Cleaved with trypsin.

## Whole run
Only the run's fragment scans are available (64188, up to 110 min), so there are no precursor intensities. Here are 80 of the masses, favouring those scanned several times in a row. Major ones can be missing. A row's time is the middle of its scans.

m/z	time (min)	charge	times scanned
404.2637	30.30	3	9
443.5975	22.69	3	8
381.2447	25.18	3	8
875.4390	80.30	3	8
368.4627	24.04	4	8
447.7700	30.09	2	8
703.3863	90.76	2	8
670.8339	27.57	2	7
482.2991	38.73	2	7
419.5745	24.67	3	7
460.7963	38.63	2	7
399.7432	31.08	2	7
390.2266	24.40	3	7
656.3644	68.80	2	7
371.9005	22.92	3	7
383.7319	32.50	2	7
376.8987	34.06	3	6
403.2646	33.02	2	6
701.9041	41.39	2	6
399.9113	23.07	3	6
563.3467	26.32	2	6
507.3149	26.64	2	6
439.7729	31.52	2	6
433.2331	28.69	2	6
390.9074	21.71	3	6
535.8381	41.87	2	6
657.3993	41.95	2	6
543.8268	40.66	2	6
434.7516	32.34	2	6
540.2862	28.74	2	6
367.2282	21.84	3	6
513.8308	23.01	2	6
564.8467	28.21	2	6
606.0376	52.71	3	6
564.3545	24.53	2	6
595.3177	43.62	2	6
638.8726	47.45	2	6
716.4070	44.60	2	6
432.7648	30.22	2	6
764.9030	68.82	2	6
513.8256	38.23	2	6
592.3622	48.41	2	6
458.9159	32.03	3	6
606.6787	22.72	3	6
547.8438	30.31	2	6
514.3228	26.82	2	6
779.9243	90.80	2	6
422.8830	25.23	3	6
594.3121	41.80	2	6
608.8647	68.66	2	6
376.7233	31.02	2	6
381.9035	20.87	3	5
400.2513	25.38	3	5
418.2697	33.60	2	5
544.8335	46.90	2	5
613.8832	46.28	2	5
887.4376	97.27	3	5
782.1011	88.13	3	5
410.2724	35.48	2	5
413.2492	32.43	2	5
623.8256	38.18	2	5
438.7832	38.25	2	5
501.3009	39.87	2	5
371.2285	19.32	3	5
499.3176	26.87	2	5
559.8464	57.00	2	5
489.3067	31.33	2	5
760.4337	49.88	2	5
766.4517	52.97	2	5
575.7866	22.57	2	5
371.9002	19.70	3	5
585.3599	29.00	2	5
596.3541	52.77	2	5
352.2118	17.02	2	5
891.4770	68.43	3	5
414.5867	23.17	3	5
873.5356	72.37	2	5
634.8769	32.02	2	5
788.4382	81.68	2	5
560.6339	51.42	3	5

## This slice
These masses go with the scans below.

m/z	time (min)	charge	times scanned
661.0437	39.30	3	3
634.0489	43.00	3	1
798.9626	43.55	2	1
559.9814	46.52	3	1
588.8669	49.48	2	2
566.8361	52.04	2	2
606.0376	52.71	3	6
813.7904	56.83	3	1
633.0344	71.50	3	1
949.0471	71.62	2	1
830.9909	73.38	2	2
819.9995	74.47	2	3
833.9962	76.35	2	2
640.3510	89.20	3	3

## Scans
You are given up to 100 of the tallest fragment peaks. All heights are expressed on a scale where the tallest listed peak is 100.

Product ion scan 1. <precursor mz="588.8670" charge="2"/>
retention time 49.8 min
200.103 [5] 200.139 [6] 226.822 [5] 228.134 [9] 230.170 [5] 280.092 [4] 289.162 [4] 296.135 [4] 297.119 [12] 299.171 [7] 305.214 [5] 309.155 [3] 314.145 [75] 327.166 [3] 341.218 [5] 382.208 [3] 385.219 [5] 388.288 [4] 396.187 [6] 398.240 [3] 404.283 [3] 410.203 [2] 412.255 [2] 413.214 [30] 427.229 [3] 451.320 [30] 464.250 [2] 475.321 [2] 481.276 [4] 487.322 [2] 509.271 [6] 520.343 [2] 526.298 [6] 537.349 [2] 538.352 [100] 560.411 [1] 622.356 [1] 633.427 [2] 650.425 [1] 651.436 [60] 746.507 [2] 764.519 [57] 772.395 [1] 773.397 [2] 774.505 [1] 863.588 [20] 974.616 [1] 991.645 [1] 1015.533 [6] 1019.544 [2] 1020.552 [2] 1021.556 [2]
Peptide: NAQVLISK(+304.21)
Confidence: secure
Explained peaks:
ion	m/z
int. AQ	200.103
int. QV-CO	200.139
int. QV	228.134
b3-H2O	296.135
b3-NH3	297.119
int. AQV	299.171
tag ion	305.214
b3	314.145
int. QVL	341.218
a4	385.219
b4-NH3	396.187
int. AQVL	412.255
b4	413.214
y1	451.320
y6-H2O^2	487.322
b5-NH3	509.271
y2-H2O	520.343
b5	526.298
y2	538.352
b6-NH3	622.356
y3-H2O	633.427
y3	651.436
y4-H2O	746.507
y4	764.519
y5	863.588
y6-NH3	974.616
y6	991.645

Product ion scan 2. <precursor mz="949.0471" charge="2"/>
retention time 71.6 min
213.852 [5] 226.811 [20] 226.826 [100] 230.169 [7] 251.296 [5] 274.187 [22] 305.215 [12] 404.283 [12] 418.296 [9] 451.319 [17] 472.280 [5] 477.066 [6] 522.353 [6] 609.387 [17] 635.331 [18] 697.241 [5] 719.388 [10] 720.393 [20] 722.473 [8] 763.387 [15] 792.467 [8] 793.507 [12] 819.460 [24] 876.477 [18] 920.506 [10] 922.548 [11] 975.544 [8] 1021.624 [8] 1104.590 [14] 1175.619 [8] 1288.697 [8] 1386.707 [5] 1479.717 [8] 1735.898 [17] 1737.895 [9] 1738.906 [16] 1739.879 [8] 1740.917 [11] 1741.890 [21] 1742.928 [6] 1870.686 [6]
Peptide: (+304.21)-TNDQIVEALSAK(+304.21)
Confidence: secure
Explained peaks:
ion	m/z
tag ion	305.215
y1	451.319
y2	522.353
y3	609.387
b3	635.331
y4	722.473
b4	763.387
y5	793.507
b5	876.477
y6	922.548
b6	975.544
y7	1021.624
b7	1104.590
b8	1175.619
b9	1288.697

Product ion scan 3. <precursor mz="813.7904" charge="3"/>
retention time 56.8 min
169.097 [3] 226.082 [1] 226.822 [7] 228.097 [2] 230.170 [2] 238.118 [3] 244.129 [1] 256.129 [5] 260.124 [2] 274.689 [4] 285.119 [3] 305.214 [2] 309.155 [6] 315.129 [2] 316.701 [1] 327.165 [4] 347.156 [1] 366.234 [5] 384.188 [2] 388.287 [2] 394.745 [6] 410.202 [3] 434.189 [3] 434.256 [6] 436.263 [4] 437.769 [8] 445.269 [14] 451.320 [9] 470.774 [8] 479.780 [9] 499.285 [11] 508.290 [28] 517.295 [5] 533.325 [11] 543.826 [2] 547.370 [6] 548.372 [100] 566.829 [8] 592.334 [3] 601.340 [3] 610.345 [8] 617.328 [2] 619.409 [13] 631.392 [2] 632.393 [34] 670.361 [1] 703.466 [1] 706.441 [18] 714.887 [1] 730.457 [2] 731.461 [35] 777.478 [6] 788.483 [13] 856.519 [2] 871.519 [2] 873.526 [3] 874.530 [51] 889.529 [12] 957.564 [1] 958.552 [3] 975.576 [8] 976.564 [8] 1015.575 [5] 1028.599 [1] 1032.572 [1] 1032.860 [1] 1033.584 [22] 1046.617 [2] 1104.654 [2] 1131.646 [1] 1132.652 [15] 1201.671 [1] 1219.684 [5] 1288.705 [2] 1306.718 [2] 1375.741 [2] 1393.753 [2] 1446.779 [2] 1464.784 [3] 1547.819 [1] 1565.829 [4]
Peptide: (+304.21)-EVVVGTSGVSSSATPASAPK(+304.21)
Confidence: secure
Explained peaks:
ion	m/z
int. PA	169.097
int. PAS-H2O	238.118
int. SGV	244.129
int. PAS	256.129
int. SAT	260.124
y2^2	274.689
tag ion	305.214
int. PASA	327.165
int. SSAT	347.156
b1	434.256
y6^2	437.769
y1	451.320
y7-NH3^2	479.780
b2	533.325
y2	548.372
y3	619.409
b3	632.393
a4	703.466
y4	706.441
b4	731.461
y5	777.478
b5	788.483
y6-H2O	856.519
b6-H2O	871.519
y6	874.530
b6	889.529
y7-H2O	957.564
b7-H2O	958.552
y7	975.576
b7	976.564
b8-H2O	1015.575
y8-H2O	1028.599
b8	1033.584
y8	1046.617
a9	1104.654
b9	1132.652
b10-H2O	1201.671
b10	1219.684
b11-H2O	1288.705
b11	1306.718
b12-H2O	1375.741
b12	1393.753
b13-H2O	1446.779
b13	1464.784
b14-H2O	1547.819
b14	1565.829

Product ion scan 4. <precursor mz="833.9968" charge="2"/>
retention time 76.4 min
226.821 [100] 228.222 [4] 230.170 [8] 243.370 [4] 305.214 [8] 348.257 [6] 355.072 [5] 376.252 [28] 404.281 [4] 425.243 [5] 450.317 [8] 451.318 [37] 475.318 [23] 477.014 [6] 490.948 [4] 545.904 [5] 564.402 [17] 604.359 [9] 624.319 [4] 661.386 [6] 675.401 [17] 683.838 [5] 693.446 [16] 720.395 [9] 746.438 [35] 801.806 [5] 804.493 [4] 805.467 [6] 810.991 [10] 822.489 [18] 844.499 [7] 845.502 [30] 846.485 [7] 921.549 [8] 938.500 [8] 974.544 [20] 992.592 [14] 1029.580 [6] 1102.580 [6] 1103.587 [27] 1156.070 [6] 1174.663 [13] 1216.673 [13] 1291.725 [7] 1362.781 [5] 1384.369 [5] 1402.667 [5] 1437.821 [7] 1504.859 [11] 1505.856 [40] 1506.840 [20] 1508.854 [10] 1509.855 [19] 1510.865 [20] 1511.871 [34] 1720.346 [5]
Peptide: (+304.21)-AVT(+27.99)AAVEELK(+304.21)
Confidence: probable
Explained peaks:
ion	m/z
tag ion	305.214
a1	348.257
b1	376.252
y1	451.318
b2	475.318
y2	564.402
b3	604.359
b4	675.401
y3	693.446
b5	746.438
y4-NH3	805.467
y4	822.489
b6	845.502
y5	921.549
b7	974.544
y6	992.592
b8	1103.587
y8-H2O	1174.663
b9	1216.673
y9	1291.725

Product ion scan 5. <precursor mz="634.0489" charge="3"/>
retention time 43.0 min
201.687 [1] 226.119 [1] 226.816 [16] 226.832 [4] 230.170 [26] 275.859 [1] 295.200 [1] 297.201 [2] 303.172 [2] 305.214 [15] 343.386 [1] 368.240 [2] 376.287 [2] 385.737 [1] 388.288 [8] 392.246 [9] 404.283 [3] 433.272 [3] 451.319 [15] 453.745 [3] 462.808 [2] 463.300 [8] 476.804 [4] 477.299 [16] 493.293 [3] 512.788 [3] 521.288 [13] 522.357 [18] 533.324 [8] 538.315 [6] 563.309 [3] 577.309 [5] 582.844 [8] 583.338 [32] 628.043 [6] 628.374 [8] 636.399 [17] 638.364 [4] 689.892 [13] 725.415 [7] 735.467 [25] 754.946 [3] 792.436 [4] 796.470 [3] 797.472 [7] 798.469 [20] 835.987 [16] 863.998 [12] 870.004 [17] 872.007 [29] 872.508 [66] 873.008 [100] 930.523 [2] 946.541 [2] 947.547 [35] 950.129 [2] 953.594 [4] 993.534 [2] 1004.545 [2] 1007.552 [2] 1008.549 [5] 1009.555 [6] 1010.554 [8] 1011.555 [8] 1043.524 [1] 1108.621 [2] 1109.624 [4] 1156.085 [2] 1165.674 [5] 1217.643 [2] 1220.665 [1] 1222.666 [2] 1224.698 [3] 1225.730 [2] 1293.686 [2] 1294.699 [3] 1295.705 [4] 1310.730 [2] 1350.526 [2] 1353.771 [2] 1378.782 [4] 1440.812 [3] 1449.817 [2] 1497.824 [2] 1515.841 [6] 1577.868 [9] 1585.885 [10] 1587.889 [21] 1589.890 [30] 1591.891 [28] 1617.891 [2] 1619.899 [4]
Peptide: (+304.21)-SQ(+0.98)K(+304.21)PDVNAK(+304.21)
Confidence: secure
Explained peaks:
ion	m/z
tag ion	305.214
y4^2	368.240
b1	392.246
y1	451.319
b3^2	477.299
a2	493.293
b2	521.288
y2	522.357
b5^2	583.338
precursor-H2O^3	628.043
precursor-NH3^3	628.374
y3	636.399
b7^2	689.892
b8^2	725.415
y4	735.467
y8^2	754.946
y6-NH3	930.523
y6	947.547
b3	953.594
b5	1165.674
b7	1378.782
b8	1449.817

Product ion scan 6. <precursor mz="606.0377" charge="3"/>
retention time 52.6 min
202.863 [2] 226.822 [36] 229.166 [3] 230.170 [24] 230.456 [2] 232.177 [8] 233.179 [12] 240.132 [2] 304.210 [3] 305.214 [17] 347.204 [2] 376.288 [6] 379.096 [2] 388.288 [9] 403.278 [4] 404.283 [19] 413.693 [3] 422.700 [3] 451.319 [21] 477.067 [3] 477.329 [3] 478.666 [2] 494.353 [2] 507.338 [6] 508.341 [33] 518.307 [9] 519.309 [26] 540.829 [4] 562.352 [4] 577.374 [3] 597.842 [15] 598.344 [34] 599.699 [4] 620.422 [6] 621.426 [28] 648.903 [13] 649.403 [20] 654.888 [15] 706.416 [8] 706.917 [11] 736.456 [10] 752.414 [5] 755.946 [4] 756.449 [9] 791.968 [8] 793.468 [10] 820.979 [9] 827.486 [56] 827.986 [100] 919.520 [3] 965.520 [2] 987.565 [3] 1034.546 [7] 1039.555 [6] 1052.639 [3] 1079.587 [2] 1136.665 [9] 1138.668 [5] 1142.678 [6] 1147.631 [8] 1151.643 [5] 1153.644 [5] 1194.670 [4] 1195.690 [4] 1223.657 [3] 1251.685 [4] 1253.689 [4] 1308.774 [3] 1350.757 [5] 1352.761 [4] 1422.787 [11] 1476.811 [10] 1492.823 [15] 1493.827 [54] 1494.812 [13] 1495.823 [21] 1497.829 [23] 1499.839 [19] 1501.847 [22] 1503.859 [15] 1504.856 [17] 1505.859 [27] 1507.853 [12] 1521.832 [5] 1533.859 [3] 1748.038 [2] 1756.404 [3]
Peptide: (+304.21)-VDK(+304.21)EDLGK(+304.21)
Confidence: secure
Explained peaks:
ion	m/z
tag ion	305.214
a1	376.288
b1	404.283
y1	451.319
y2	508.341
b2	519.309
b4^2	540.829
b5^2	598.344
y3	621.426
y6^2	649.403
b6^2	654.888
y7^2	706.917
y4	736.456
b5	1195.690
b6	1308.774

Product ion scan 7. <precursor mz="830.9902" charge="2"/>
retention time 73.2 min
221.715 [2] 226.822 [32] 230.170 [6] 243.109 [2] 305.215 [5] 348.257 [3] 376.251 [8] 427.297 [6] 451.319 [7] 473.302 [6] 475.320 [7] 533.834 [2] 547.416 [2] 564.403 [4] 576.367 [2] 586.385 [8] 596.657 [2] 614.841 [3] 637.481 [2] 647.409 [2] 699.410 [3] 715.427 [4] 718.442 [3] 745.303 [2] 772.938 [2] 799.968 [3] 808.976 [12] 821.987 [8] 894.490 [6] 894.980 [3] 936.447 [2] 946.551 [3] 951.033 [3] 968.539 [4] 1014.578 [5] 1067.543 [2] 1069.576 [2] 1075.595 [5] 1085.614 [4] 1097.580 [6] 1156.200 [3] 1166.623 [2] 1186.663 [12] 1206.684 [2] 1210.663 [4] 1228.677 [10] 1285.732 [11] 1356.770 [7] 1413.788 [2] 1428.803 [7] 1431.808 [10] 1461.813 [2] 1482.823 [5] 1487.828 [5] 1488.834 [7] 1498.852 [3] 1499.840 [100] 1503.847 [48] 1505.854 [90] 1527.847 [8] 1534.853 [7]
Relative to scan 4, the neutral mass is about 6.01 Da lighter. The peaks in common include that scan's b1, b2, y1 and y2. Moved by the same mass: that scan's b8 to 1097.580, b9 to 1210.663, y9 to 1285.732.
Peptide: (+304.21)-AVTAAVEELK(+304.21) plus a sodium ion in place of a proton (+21.982 Da), site not determined
Confidence: probable
Explained peaks:
ion	m/z
tag ion	305.215
a1	348.257
b1	376.251
y1	451.319
b2	475.320
y2	564.403
b3	576.367
b4	647.409
y3	715.427
b5	718.442
precursor-H2O^2	821.987
b7	946.551
y6	1014.578
a8	1069.576
y7	1085.614
b8	1097.580
y8	1186.663
b9	1210.663
y9	1285.732

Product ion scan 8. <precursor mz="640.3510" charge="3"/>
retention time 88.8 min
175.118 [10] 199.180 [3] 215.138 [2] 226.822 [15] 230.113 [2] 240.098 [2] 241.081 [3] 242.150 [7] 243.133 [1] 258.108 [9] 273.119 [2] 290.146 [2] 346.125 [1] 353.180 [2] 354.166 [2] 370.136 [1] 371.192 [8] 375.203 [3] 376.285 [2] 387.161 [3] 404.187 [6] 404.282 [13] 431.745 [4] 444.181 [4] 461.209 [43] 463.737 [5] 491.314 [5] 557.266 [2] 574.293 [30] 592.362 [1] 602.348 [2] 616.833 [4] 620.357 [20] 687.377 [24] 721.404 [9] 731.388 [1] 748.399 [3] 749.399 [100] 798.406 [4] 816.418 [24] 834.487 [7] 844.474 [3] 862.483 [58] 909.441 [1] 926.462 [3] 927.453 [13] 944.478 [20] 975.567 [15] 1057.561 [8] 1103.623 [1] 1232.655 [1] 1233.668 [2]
Peptide: (+304.21)-VSEEIIQELIGNDR
Confidence: secure
Explained peaks:
ion	m/z
y1	175.118
int. EI-CO	215.138
int. QE-CO	230.113
int. QE-H2O	240.098
int. IQ	242.150
int. EI	243.133
int. QE	258.108
y2-NH3	273.119
y2	290.146
int. SEE	346.125
int. IQE-H2O	353.180
int. IQE	371.192
a1	376.285
y3-NH3	387.161
y3	404.187
b1	404.282
y4-NH3	444.181
y4	461.209
y8-H2O^2	463.737
b2	491.314
y5-NH3	557.266
y5	574.293
a3	592.362
b3-H2O	602.348
b3	620.357
y6	687.377
a4	721.404
b4-H2O	731.388
b4	749.399
y7-H2O	798.406
y7	816.418
a5	834.487
b5-H2O	844.474
b5	862.483
y8-H2O	926.462
y8-NH3	927.453
y8	944.478
b6	975.567
y9	1057.561
b7	1103.623

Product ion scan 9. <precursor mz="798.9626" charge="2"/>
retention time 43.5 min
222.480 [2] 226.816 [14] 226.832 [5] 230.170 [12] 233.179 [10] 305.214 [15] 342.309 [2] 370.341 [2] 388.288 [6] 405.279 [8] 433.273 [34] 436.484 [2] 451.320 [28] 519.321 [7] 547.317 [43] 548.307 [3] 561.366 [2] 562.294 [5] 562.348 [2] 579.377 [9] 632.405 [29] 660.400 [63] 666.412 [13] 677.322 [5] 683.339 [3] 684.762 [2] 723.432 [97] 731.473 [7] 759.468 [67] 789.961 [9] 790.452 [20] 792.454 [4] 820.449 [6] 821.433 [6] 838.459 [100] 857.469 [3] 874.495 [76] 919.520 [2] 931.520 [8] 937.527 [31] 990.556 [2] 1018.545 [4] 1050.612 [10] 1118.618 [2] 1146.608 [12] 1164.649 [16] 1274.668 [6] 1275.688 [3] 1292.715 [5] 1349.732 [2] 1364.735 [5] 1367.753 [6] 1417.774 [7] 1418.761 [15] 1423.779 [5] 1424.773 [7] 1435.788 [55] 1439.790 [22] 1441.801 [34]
Peptide: (+304.21)-QNIVN(+0.98)GSQK(+304.21)
Confidence: secure
Explained peaks:
ion	m/z
tag ion	305.214
a1	405.279
b1	433.273
y1	451.320
a2	519.321
b2	547.317
y2-H2O	561.366
y2-NH3	562.348
y2	579.377
a3	632.405
b3	660.400
y3	666.412
y4	723.432
a4	731.473
b4	759.468
precursor-H2O^2	789.961
precursor-NH3^2	790.452
y5-H2O	820.449
y5-NH3	821.433
y5	838.459
b5-NH3	857.469
b5	874.495
y6-H2O	919.520
b6	931.520
y6	937.527
a7	990.556
b7	1018.545
y7	1050.612
a8	1118.618
b8	1146.608
y8	1164.649

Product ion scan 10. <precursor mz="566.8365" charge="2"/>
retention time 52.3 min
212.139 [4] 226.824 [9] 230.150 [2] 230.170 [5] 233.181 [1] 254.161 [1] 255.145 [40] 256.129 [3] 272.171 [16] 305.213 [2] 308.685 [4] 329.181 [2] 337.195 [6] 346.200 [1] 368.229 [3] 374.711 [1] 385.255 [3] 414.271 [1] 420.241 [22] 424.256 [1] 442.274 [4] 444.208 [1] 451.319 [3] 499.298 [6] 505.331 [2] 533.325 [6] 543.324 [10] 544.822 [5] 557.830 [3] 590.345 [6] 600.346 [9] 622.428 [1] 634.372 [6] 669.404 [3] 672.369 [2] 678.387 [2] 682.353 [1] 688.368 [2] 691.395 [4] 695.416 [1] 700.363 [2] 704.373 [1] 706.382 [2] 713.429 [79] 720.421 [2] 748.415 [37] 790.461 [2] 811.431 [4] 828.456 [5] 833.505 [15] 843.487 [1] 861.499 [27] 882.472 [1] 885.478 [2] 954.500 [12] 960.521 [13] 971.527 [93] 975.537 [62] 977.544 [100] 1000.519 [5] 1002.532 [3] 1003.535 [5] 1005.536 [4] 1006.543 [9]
Peptide: (+304.21)-DITGGLPR
Confidence: secure
Explained peaks:
ion	m/z
y2-H2O	254.161
y2-NH3	255.145
y2	272.171
tag ion	305.213
int. ITGG	329.181
y3-NH3	368.229
y3	385.255
b1	420.241
y4	442.274
y5	499.298
a2	505.331
b2	533.325
precursor-H2O^2	557.830
y6	600.346
b3	634.372
b4	691.395
y7-H2O	695.416
y7	713.429
a5	720.421
b5	748.415
a6	833.505
b6-H2O	843.487
b6	861.499

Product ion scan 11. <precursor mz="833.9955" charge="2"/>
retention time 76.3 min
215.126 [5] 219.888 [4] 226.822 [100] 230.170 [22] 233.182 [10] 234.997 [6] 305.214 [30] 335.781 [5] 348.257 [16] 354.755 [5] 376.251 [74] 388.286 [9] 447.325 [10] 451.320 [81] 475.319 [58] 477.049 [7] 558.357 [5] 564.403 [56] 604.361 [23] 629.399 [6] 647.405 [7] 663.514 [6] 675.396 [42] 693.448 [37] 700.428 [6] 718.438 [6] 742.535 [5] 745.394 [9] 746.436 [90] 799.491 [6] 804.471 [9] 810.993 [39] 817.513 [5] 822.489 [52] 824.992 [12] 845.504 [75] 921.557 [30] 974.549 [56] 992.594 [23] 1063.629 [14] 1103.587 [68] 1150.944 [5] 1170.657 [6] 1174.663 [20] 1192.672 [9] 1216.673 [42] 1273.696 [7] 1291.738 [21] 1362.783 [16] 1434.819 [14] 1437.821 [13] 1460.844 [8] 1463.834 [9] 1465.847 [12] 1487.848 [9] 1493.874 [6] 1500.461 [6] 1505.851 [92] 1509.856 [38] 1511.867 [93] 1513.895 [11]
Same precursor as scan 4 and at about the same time. Recurring here: scan 4's b9, y1, y2, y3, y4, y5, y6 and y9.
Peptide: (+304.21)-AVT(+27.99)AAVEELK(+304.21)
Confidence: probable
Explained peaks:
ion	m/z
tag ion	305.214
a1	348.257
b1	376.251
a2	447.325
y1	451.320
b2	475.319
y2	564.403
b3	604.361
a4	647.405
b4	675.396
y3	693.448
a5	718.438
b5	746.436
y4-H2O	804.471
a6	817.513
y4	822.489
precursor-H2O^2	824.992
b6	845.504
y5	921.557
b7	974.549
y6	992.594
y7	1063.629
b8	1103.587
y8-H2O	1174.663
y8	1192.672
b9	1216.673
y9	1291.738

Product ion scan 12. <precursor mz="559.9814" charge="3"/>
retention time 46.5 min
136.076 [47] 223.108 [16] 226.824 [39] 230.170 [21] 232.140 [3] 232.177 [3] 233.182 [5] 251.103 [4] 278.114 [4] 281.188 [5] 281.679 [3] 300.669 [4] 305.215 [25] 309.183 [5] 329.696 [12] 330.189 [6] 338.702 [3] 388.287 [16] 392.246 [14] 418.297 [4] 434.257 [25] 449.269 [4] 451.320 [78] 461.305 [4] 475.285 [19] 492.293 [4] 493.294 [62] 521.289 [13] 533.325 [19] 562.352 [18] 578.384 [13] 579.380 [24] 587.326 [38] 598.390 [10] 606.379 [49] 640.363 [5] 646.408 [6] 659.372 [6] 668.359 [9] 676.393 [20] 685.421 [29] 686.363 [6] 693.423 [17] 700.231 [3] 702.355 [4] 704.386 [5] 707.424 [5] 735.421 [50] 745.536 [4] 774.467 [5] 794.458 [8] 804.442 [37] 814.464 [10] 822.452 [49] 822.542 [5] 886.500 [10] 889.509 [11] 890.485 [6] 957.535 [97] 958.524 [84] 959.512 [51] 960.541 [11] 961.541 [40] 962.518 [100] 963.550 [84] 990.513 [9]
Peptide: (+304.21)-STIESYNQK(+304.21)
Confidence: secure
Explained peaks:
ion	m/z
Imm-Y	136.076
y2-NH3^2	281.679
tag ion	305.215
y3-NH3^2	338.702
b1	392.246
y1	451.320
b2-H2O	475.285
b2	493.294
y2-NH3	562.352
a3	578.384
y2	579.380
b3	606.379
y3-NH3	676.393
y3	693.423
a4	707.424
b4	735.421
a5	794.458
b5-H2O	804.442
b5	822.452
Apparently also in the isolation window: (+304.21)-LDLQNGR, charge 2, m/z 560.33; its peaks: y2 232.140, b2 533.325, y5 587.326, b3 646.408, y6 702.355, b4 774.467

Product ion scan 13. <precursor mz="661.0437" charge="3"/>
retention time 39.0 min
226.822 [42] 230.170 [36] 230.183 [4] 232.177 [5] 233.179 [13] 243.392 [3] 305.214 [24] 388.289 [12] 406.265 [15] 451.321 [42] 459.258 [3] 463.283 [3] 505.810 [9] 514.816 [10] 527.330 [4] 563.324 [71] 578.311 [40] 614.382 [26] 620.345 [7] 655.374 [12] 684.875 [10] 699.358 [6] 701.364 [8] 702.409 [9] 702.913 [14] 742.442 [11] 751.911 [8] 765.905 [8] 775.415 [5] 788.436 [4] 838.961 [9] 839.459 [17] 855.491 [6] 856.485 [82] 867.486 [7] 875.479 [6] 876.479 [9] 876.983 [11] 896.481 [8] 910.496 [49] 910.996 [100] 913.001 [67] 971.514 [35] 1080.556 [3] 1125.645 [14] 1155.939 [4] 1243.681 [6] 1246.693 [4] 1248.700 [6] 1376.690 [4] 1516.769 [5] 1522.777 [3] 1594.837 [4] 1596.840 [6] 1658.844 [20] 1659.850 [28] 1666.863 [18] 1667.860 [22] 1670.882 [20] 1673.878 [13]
Peptide: (+304.21)-TGDK(+304.21)N(+0.98)NQYK(+304.21)
Confidence: secure
Explained peaks:
ion	m/z
tag ion	305.214
b1	406.265
y1	451.321
b2	463.283
b4^2	505.810
b5^2	563.324
b3	578.311
y2	614.382
b6^2	620.345
precursor-NH3^3	655.374
y6^2	702.409
y6^2 13C	702.913
y3	742.442
b8^2	765.905
y8^2	788.436
y4-NH3	839.459
y4	856.485
y5	971.514
b5	1125.645

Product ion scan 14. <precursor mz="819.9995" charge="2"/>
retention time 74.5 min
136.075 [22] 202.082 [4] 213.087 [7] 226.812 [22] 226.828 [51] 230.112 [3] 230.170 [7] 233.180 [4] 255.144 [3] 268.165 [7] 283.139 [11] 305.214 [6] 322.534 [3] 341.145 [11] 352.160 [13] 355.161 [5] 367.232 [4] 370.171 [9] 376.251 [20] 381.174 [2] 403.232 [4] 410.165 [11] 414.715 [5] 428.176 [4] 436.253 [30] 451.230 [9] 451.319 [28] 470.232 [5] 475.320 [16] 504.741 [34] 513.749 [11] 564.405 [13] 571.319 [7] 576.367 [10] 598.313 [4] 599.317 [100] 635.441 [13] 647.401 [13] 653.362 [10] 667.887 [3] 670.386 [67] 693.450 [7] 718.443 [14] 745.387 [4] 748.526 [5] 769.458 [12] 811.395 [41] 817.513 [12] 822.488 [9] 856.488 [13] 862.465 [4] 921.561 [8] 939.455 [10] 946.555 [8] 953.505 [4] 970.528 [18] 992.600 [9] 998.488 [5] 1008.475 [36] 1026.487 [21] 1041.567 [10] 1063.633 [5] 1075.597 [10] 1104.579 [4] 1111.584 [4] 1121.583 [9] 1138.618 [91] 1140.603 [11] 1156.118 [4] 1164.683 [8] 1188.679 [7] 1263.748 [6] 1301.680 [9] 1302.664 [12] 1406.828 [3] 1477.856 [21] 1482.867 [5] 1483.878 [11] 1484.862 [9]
Relative to scan 7, this peptide measures about 21.98 Da lighter. The peaks in common include that scan's b1, b2, b3, b4, b5, b7, y1 and y2. Shifted by that mass: that scan's b8 to 1075.597, b9 to 1188.679, y3 to 693.450, y6 to 992.600, y7 to 1063.633.
Peptide: (+304.21)-AVTAAVEELK(+304.21)
Confidence: secure
Explained peaks:
ion	m/z
tag ion	305.214
b1	376.251
y1	451.319
b2	475.320
y2	564.405
b3	576.367
b4	647.401
y3	693.450
b5	718.443
b6	817.513
y4	822.488
y5	921.561
b7	946.555
y6	992.600
y7	1063.633
b8	1075.597
y8	1164.683
b9	1188.679
y9	1263.748

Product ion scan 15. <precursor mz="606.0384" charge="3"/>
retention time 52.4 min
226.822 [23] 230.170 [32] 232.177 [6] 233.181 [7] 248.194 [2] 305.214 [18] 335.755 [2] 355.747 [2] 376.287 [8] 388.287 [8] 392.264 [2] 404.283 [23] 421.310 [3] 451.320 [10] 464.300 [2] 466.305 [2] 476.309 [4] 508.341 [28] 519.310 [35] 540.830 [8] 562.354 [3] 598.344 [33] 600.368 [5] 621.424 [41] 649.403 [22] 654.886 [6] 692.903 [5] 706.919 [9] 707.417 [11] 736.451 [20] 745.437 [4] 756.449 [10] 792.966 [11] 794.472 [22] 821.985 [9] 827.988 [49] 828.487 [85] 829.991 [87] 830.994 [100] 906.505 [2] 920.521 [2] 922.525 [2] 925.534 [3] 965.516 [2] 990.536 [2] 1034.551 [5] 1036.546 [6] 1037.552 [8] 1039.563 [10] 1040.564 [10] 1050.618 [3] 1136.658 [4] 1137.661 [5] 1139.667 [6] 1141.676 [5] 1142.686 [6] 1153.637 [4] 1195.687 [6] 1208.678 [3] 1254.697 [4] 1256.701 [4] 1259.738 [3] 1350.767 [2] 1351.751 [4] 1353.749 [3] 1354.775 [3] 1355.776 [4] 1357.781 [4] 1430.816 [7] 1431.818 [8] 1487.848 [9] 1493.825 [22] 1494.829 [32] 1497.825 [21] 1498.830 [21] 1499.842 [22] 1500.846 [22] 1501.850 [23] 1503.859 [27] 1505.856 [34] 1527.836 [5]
Same precursor as scan 6 and at about the same time. The peaks in common include scan 6's b5^2, b6^2, y1, y2, y3, y4, y6^2 and y7^2.
Peptide: (+304.21)-VDK(+304.21)EDLGK(+304.21)
Confidence: secure
Explained peaks:
ion	m/z
tag ion	305.214
a1	376.287
b1	404.283
y1	451.320
b3^2	476.309
y2	508.341
b2	519.310
b4^2	540.830
b5^2	598.344
precursor-NH3^3	600.368
y3	621.424
y6^2	649.403
b6^2	654.886
y7^2	706.919
y7^2 13C	707.417
y4	736.451
b5	1195.687

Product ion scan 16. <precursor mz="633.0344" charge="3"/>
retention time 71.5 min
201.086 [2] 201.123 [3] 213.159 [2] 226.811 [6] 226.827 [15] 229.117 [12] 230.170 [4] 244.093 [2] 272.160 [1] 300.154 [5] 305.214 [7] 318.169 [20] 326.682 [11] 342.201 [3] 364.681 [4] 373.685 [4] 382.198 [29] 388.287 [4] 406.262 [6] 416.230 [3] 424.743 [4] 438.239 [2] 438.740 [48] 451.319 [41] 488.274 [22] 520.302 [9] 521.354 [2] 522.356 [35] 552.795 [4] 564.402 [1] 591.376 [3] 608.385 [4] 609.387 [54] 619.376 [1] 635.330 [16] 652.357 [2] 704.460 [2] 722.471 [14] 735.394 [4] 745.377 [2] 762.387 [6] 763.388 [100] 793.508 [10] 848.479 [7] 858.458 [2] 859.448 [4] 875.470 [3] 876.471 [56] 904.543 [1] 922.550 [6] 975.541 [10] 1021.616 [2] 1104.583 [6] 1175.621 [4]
Same neutral mass as scan 2, at another charge and at about the same time. The peaks in common include that scan's b8, y1, y2, y3, y4, y5, y6 and y7.
Peptide: (+304.21)-TNDQIVEALSAK(+304.21)
Confidence: secure
Explained peaks:
ion	m/z
int. EA	201.086
int. LS	201.123
int. IV	213.159
int. VE	229.117
int. DQ	244.093
int. ALS	272.160
int. VEA	300.154
tag ion	305.214
int. IVE	342.201
b1	406.262
y1	451.319
b2	520.302
y2	522.356
y3-H2O	591.376
y3	609.387
b3	635.330
y4-H2O	704.460
y4	722.471
a4	735.394
b4-H2O	745.377
b4	763.388
y5	793.508
a5	848.479
b5-H2O	858.458
b5-NH3	859.448
b5	876.471
y6-H2O	904.543
y6	922.550
b6	975.541
y7	1021.616
b7	1104.583
b8	1175.621

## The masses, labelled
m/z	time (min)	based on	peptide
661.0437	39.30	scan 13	(+304.21)-TGDK(+304.21)N(+0.98)NQYK(+304.21)
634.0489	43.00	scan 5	(+304.21)-SQ(+0.98)K(+304.21)PDVNAK(+304.21)
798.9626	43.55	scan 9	(+304.21)-QNIVN(+0.98)GSQK(+304.21)
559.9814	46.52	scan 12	(+304.21)-STIESYNQK(+304.21)
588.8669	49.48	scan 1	NAQVLISK(+304.21)
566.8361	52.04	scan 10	(+304.21)-DITGGLPR
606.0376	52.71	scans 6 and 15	(+304.21)-VDK(+304.21)EDLGK(+304.21)
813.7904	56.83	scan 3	(+304.21)-EVVVGTSGVSSSATPASAPK(+304.21)
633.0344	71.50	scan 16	(+304.21)-TNDQIVEALSAK(+304.21)
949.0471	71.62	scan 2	(+304.21)-TNDQIVEALSAK(+304.21)
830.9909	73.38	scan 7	(+304.21)-AVTAAVEELK(+304.21) with a sodium ion in place of a proton (+21.982 Da) (unlocalised)
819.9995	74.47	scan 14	(+304.21)-AVTAAVEELK(+304.21)
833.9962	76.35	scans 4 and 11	(+304.21)-AVT(+27.99)AAVEELK(+304.21)
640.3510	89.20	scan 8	(+304.21)-VSEEIIQELIGNDR